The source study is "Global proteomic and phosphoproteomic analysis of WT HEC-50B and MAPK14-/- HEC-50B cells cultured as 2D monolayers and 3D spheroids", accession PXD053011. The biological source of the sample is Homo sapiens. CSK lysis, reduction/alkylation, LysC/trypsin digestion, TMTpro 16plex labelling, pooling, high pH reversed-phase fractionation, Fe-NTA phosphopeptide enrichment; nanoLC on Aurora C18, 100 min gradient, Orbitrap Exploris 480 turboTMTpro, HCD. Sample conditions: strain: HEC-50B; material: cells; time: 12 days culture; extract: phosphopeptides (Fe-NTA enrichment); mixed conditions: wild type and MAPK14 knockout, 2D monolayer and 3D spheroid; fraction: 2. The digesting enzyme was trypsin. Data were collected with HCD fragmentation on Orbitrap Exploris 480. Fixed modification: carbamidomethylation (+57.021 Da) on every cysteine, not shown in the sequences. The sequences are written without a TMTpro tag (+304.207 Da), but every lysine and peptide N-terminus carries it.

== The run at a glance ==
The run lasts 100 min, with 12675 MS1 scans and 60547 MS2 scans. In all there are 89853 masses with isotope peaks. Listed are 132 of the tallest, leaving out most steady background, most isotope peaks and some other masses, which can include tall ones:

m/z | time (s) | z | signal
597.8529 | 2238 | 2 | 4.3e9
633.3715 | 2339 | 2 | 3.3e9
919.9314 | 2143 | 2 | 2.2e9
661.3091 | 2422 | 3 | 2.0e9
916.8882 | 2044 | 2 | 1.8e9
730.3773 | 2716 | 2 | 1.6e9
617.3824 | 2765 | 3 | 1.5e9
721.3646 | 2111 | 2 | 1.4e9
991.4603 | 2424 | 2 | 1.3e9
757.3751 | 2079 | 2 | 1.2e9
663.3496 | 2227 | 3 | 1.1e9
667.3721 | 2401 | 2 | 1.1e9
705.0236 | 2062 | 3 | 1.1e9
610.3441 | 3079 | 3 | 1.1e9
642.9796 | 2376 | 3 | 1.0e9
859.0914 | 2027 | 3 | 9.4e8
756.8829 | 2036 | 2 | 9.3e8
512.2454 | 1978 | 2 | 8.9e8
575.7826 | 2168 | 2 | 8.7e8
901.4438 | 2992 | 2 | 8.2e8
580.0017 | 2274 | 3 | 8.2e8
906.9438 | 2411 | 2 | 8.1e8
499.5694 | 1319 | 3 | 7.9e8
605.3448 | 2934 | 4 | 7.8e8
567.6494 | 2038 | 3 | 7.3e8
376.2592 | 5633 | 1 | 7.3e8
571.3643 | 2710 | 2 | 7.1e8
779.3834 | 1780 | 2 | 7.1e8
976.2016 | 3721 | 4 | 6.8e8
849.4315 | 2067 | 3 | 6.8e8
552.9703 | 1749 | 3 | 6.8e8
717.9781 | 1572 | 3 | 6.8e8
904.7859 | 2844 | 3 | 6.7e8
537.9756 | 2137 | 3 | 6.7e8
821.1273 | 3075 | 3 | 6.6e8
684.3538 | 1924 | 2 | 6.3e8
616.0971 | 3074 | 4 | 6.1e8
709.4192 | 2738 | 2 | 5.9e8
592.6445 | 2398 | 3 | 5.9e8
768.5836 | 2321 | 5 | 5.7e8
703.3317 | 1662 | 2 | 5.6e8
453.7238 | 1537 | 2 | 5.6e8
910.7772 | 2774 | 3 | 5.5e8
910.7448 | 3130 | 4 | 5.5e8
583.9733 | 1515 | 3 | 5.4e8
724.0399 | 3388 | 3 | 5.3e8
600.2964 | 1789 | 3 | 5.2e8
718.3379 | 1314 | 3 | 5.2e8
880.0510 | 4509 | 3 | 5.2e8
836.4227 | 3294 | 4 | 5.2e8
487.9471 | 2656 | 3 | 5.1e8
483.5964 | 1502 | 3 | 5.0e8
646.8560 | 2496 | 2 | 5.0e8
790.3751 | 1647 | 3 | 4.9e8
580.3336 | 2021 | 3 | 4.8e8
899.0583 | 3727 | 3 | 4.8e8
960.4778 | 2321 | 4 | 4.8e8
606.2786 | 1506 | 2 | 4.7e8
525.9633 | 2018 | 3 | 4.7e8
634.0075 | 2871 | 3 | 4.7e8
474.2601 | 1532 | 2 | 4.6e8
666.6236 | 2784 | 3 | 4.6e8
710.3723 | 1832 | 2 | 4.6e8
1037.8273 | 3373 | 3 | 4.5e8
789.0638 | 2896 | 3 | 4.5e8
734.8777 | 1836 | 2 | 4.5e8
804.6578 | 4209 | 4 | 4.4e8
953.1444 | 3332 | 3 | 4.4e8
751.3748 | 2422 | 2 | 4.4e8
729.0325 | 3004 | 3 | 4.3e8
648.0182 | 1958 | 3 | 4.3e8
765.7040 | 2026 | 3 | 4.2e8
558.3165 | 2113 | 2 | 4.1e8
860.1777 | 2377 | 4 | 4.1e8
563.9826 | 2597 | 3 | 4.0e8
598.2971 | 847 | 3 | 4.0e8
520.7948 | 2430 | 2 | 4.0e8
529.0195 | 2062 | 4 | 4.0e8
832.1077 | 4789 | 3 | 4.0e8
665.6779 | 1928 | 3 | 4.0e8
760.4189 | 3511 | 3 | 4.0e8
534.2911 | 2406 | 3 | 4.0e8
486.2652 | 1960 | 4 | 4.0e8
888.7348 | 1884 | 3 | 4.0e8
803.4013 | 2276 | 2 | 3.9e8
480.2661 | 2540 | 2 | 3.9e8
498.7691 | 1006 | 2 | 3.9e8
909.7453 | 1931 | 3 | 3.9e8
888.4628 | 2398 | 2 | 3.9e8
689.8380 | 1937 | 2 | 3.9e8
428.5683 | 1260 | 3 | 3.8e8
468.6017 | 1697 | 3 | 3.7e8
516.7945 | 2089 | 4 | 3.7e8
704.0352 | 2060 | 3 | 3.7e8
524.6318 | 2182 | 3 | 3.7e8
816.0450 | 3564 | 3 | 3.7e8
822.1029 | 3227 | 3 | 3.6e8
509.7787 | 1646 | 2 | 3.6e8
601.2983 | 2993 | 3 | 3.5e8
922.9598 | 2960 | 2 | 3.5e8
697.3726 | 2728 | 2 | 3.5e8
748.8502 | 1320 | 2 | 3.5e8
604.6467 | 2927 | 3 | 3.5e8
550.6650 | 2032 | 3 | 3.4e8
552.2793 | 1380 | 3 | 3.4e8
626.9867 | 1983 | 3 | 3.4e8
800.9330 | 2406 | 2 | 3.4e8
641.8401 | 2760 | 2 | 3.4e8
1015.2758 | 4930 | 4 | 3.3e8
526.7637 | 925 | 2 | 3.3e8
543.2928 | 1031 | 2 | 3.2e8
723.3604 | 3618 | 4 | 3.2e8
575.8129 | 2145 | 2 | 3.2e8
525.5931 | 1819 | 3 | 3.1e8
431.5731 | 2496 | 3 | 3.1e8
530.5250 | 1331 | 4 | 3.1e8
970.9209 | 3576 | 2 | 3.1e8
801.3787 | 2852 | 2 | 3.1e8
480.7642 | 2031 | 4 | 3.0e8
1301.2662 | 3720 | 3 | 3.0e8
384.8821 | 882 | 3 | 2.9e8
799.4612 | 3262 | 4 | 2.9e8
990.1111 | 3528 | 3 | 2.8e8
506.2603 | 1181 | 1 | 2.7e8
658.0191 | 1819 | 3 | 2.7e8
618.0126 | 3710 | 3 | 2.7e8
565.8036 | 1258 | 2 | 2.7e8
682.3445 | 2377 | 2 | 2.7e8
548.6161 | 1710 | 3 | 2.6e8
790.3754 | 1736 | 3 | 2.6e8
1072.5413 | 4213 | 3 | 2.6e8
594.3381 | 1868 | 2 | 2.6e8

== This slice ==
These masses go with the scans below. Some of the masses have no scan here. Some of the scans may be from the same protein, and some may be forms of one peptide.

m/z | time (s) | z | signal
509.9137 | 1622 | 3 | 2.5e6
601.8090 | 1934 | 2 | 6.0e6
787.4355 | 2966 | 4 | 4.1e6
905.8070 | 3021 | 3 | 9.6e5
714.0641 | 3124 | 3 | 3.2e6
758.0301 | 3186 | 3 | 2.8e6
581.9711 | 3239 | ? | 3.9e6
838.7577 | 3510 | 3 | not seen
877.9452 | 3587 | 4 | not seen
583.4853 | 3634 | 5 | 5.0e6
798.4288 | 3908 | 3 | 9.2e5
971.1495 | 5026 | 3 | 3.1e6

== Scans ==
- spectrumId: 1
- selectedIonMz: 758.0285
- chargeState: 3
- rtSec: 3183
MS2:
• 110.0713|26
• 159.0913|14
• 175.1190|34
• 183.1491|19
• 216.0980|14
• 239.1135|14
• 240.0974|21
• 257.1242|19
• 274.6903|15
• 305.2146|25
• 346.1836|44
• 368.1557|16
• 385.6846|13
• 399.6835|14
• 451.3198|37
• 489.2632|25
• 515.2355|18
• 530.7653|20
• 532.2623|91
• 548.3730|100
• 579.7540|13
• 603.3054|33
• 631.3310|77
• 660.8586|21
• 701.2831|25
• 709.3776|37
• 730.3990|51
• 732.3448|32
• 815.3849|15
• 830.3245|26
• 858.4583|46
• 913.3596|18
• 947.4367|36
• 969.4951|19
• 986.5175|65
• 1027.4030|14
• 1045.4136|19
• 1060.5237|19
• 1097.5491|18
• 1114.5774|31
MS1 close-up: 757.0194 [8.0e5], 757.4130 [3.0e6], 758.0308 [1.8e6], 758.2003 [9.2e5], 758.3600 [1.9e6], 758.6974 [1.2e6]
Ions assigned:
159.09	imm W
175.12	y1
216.10	int(TN)
257.12	int(QQ)
305.21	whole tag
346.18	y3
489.26	b2-H3PO4
515.24	y4-NH3
532.26	y4
603.31	b3-H3PO4
631.33	y5
701.28	b3
730.40	y6
732.34	b4-H3PO4
830.32	b4
858.46	y7
913.36	b5-H2O
947.44	b6-H3PO4
969.50	y8-NH3
986.52	y8
1027.40	b6-H2O
1045.41	b6
1060.52	b7-H3PO4
1097.55	y9-NH3
1114.58	y9
Call: S[Phospho]DNETNLQQQVVWGNR
Estimated probability: 99%
Protein: C-myc promoter-binding protein (DENND4A, Q7Z401)

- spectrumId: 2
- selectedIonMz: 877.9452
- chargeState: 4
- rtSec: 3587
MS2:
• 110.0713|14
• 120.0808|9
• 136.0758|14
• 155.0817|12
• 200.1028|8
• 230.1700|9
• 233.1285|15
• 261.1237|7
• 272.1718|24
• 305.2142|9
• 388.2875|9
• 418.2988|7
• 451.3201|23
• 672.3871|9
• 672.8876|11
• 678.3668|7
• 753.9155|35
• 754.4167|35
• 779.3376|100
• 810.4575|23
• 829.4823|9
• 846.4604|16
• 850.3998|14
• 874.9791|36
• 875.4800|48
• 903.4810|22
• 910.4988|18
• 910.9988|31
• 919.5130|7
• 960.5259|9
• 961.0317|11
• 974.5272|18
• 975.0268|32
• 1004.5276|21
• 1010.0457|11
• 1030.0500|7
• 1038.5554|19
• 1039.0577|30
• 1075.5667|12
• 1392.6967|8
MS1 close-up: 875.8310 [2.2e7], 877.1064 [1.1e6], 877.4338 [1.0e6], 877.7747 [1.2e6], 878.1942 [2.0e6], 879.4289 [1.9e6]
Ions assigned:
110.07	imm H
136.08	imm Y
155.08	int(GP)
200.10	int(AQ)
233.13	int(PY-CO)
261.12	int(PY)
272.17	y2
305.21	whole tag
418.30	b1
672.39	b10++
672.89	b10++ 13C
678.37	y6-H3PO4
753.92	b11++
754.42	b11++ 13C
810.46	b12++
846.46	y8-H3PO4
874.98	b13++
875.48	b13++ 13C
903.48	y9-H3PO4
910.50	b14++
911.00	b14++ 13C
974.53	b15++
975.03	b15++ 13C
1004.53	y10-H3PO4
1010.05	b16++
1030.05	b17-NH3++
1038.56	b17++
1039.06	b17++ 13C
1075.57	y11-H3PO4
1392.70	y14-H3PO4
Call: LSLQERPAGSYLEAQAGPYATGPASHIS[Phospho]PR
Estimated probability: 85%
Next best: LSLQERPAGSYLEAQAGPYATGPAS[Phospho]HISPR (10%)
Positional isomers that this scan does not fully resolve.
Protein: Calcium/calmodulin-dependent protein kinase kinase 1 (CAMKK1, Q8N5S9)

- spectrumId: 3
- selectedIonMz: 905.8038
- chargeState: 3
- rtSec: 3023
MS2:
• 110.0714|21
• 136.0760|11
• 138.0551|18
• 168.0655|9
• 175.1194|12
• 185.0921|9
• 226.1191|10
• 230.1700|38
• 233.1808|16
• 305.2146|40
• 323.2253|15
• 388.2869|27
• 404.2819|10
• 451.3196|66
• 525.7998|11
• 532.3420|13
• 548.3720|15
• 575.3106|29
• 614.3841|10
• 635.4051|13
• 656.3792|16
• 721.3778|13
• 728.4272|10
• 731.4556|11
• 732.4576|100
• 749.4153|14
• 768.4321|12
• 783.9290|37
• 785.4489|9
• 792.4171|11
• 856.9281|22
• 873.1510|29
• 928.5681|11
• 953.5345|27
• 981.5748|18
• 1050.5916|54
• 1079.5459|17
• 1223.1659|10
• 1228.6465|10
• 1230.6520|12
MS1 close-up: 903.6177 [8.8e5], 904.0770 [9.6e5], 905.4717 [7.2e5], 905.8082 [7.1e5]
Ions assigned:
136.08	imm Y
305.21	whole tag
451.32	y1
525.80	y6++
614.38	y2
656.38	b8++
721.38	b5
728.43	y3
749.42	b9++
783.93	b10-H3PO4++
792.42	b6
953.53	y5
1050.59	y6
Call: GSSANASKWS[Phospho]PPQNYK as its M+1 isotope
Estimated probability: 90%
Protein: Abscission/NoCut checkpoint regulator (ZFYVE19, Q96K21)

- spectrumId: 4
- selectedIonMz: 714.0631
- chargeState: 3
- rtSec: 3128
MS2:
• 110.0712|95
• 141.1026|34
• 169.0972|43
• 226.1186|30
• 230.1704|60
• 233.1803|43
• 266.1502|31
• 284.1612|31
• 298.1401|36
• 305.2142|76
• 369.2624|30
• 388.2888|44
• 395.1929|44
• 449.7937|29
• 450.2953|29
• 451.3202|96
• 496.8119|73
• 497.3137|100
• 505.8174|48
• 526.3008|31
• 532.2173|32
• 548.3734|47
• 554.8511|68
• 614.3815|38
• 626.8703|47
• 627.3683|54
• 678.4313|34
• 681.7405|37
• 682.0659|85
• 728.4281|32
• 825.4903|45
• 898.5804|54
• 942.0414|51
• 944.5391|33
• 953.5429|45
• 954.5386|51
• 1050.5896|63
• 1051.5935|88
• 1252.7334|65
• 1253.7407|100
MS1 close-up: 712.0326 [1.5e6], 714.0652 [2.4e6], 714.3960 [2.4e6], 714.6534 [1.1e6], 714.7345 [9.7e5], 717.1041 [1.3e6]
Ions assigned:
305.21	whole tag
369.26	b1++
451.32	y1
496.81	b3-H3PO4++
614.38	y2
728.43	y3
953.54	y5
954.54	y5 13C
1050.59	y6
Call: KWS[Phospho]PPQNYK
Estimated probability: 99%
Protein: Abscission/NoCut checkpoint regulator (ZFYVE19, Q96K21)

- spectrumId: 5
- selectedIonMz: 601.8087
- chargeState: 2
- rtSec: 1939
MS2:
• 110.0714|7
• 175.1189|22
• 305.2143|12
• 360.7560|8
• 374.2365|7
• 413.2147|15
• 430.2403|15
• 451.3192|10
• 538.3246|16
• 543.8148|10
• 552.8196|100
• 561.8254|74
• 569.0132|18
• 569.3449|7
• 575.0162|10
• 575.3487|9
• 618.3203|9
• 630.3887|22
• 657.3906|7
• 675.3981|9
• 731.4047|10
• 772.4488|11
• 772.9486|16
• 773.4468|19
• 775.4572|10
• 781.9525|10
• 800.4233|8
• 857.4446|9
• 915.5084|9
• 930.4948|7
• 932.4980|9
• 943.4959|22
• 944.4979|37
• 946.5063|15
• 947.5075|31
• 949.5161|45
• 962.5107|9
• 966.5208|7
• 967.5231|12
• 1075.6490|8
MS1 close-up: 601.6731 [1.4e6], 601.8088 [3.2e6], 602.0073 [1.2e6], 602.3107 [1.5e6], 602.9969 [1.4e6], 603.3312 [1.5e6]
Ions assigned:
175.12	y1
305.21	whole tag
413.21	y4-NH3
430.24	y4
552.82	precursor-H3PO4++
618.32	y6
675.40	b4-H3PO4
731.40	y7
772.45	b5-H3PO4
Call: S[Phospho]ISTPSAR
Estimated probability: 99%
Protein: C-myc promoter-binding protein (DENND4A, Q7Z401)

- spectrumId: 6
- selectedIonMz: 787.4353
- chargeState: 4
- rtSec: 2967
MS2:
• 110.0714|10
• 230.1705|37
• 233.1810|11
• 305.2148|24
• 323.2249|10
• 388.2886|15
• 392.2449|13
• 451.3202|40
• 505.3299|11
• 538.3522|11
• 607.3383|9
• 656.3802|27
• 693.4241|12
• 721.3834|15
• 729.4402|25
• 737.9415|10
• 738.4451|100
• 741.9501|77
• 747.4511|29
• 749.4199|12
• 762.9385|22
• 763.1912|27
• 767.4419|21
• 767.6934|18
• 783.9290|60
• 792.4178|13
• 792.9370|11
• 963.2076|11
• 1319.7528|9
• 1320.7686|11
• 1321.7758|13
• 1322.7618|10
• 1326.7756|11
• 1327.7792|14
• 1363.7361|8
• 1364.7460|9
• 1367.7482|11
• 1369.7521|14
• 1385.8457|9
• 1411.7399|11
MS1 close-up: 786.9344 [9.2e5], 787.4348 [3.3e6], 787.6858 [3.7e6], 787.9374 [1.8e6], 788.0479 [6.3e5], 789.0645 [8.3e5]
Ions assigned:
305.21	whole tag
451.32	y1
607.34	b4
656.38	b8++
693.42	y6++
721.38	b5
741.95	y7++
749.42	b9++
762.94	precursor-H3PO4++++
763.19	precursor-H3PO4++++ 13C
783.93	b10-H3PO4++
792.42	b6
1385.85	y6
Call: GSSANASKWS[Phospho]PPQNYKK
Estimated probability: 98%
Protein: Abscission/NoCut checkpoint regulator (ZFYVE19, Q96K21)

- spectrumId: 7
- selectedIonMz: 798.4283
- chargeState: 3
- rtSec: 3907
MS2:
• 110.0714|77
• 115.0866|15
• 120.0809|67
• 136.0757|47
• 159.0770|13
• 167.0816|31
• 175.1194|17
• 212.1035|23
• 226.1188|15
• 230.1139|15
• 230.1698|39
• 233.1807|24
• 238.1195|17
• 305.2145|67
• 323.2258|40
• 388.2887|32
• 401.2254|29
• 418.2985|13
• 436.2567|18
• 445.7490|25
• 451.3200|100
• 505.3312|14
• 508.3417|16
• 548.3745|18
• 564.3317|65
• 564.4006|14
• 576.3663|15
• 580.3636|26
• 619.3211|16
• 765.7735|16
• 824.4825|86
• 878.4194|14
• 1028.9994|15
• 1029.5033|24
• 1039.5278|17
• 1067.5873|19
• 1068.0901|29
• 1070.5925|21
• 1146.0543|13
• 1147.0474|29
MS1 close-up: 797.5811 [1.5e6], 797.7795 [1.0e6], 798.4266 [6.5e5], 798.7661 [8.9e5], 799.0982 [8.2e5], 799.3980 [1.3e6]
Ions assigned:
120.08	imm F
305.21	whole tag
436.26	b1
451.32	y1
580.36	y2
619.32	b3-H3PO4
765.77	precursor-H3PO4+++
824.48	y4
1039.53	b7-H3PO4
Call: MNS[Phospho]SFSVKPFEK
Estimated probability: 80%
Next best: MNSS[Phospho]FSVKPFEK (15%); MNSSFS[Phospho]VKPFEK (5%)
Positional isomers that this scan does not fully resolve.
Protein: C-myc promoter-binding protein (DENND4A, Q7Z401)

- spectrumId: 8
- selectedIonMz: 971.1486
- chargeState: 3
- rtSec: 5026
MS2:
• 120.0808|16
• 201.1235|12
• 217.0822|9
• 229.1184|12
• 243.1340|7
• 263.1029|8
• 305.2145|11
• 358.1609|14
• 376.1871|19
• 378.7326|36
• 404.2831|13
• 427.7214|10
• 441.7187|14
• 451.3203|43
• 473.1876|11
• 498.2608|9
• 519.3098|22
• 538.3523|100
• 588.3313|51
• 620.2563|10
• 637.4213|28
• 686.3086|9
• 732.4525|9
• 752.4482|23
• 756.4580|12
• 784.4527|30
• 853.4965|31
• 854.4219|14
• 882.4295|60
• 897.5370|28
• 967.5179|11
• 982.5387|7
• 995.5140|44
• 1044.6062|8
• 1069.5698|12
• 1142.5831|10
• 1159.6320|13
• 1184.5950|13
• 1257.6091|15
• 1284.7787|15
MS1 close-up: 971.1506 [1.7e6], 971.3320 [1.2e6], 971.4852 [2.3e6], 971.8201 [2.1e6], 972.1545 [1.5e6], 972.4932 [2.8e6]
Ions assigned:
120.08	imm F
201.12	int(DL-CO)
217.08	int(SE)
229.12	int(DL)
243.13	int(LE)
263.10	int(FD)
305.21	whole tag
358.16	int(DLE)
376.19	int(IFD)
404.28	b1
451.32	y1
473.19	int(DLED)
519.31	b2
538.35	y2
588.33	b3-H3PO4
637.42	y3
686.31	b3
752.45	y4
784.45	b5-H3PO4
853.50	y5
882.43	b5
897.54	b6-H3PO4
967.52	a6
982.54	y6
995.51	b6
1044.61	b7-H3PO4
1069.57	y7
1142.58	b7
1159.63	b8-H3PO4
1184.60	y8
1257.61	b8
Call: VDS[Phospho]PVIFDLEDLDSETDVSK
Estimated probability: 99%
Protein: C-myc promoter-binding protein (DENND4A, Q7Z401)

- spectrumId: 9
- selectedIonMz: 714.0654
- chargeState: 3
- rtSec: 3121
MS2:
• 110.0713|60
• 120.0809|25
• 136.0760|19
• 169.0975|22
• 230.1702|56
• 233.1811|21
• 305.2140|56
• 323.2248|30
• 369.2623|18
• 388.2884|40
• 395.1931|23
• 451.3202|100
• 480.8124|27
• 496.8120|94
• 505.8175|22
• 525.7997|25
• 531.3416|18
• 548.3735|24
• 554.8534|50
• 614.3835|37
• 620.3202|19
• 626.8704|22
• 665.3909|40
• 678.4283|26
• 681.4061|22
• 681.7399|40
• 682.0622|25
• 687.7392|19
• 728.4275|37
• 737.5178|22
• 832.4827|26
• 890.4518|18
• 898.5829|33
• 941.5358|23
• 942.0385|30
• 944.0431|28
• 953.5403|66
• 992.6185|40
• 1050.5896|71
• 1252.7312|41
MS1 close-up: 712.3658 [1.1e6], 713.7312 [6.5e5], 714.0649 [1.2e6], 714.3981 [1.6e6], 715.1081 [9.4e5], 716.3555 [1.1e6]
The same precursor as scan 4 and at about the same time. Shared peaks include that scan's b1++, y1, y2, y3, y5 and y6.
Ions assigned:
136.08	imm Y
305.21	whole tag
369.26	b1++
451.32	y1
496.81	b3-H3PO4++
525.80	y6++
614.38	y2
681.41	precursor-H3PO4+++
681.74	precursor-H3PO4+++ 13C
728.43	y3
737.52	b1
953.54	y5
992.62	b3-H3PO4
1050.59	y6
Call: KWS[Phospho]PPQNYK
Estimated probability: 99%
Protein: Abscission/NoCut checkpoint regulator (ZFYVE19, Q96K21)

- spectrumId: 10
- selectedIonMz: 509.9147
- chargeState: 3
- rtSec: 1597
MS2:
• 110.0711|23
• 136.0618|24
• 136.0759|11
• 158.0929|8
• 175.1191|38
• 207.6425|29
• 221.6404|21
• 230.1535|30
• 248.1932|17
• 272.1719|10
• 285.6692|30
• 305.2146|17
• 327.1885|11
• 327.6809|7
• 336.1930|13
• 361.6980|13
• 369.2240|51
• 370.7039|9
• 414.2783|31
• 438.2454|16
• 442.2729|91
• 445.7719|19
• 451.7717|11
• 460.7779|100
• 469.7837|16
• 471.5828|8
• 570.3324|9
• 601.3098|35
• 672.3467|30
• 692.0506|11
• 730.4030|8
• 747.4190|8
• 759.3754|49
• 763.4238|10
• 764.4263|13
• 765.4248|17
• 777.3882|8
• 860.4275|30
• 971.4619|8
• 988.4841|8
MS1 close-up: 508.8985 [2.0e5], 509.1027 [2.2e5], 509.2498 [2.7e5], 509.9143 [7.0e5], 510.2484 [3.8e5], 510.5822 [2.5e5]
Ions assigned:
110.07	imm H
136.08	imm Y
158.09	y1-NH3
175.12	y1
221.64	b1++
272.17	y2
285.67	b2++
305.21	whole tag
327.19	b3-H2O++
327.68	b3-NH3++
336.19	b3++
369.22	y3
370.70	b4-H2O++
414.28	a1
438.25	y4-H3PO4
442.27	b1
570.33	b2
601.31	y5-H3PO4
672.35	y6-H3PO4
759.38	y7-H3PO4
860.43	y8-H3PO4
988.48	y9-H3PO4
Call: HQTSAYS[Phospho]PPR
Estimated probability: 99%
Protein: Abscission/NoCut checkpoint regulator (ZFYVE19, Q96K21)

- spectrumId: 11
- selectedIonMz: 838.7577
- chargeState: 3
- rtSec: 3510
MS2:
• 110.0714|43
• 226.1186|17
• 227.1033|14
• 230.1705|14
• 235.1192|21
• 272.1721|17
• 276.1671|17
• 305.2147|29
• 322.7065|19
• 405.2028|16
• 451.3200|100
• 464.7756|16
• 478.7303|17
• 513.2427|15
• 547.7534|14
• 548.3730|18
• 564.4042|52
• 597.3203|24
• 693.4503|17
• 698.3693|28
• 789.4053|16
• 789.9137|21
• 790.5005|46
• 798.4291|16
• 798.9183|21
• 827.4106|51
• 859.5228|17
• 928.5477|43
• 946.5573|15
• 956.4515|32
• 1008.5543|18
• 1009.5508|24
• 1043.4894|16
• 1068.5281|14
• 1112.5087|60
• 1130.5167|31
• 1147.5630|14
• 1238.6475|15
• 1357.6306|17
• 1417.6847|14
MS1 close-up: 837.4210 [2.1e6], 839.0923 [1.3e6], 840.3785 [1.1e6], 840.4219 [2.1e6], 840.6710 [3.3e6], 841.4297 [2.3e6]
Ions assigned:
227.10	int(PE)
305.21	whole tag
451.32	y1
564.40	y2
597.32	b2
693.45	y3
698.37	b3
790.50	y4
827.41	b4
859.52	y5-H3PO4
946.56	y6-H3PO4
956.45	b5
1043.49	b6
1112.51	b7-H2O
1130.52	b7
Call: YETEESSVAGLSS[Phospho]PELK
Estimated probability: 95%
Protein: Protein FAM135A (FAM135A, Q9P2D6)

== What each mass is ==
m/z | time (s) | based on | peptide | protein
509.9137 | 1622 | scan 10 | HQTSAYS[Phospho]PPR | ZFYVE19
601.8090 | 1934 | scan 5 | S[Phospho]ISTPSAR | DENND4A
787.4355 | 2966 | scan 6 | GSSANASKWS[Phospho]PPQNYKK | ZFYVE19
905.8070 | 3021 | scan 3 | GSSANASKWS[Phospho]PPQNYK as its M+1 isotope | ZFYVE19
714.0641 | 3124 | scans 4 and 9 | KWS[Phospho]PPQNYK | ZFYVE19
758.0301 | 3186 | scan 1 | S[Phospho]DNETNLQQQVVWGNR | DENND4A
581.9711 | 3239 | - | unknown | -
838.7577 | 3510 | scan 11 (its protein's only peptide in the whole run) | YETEESSVAGLSS[Phospho]PELK | FAM135A (rests on one peptide)
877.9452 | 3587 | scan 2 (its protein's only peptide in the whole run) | LSLQERPAGSYLEAQAGPYATGPASHIS[Phospho]PR (site uncertain) | CAMKK1 (rests on one peptide)
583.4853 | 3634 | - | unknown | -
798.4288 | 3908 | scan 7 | MNS[Phospho]SFSVKPFEK (site uncertain) | DENND4A
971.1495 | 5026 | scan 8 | VDS[Phospho]PVIFDLEDLDSETDVSK | DENND4A

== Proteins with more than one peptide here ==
- Scans 1, 5, 7 and 8: 4 peptides of C-myc promoter-binding protein (DENND4A, Q7Z401). These scans cover residues 1015-1030, 1115-1134, 1149-1160 and 1194-1201 of its 1863 residues.
- Scans 3, 4, 6, 9 and 10: 4 peptides of Abscission/NoCut checkpoint regulator (ZFYVE19, Q96K21). These scans cover residues 135-151 and 457-466 of its 471 residues.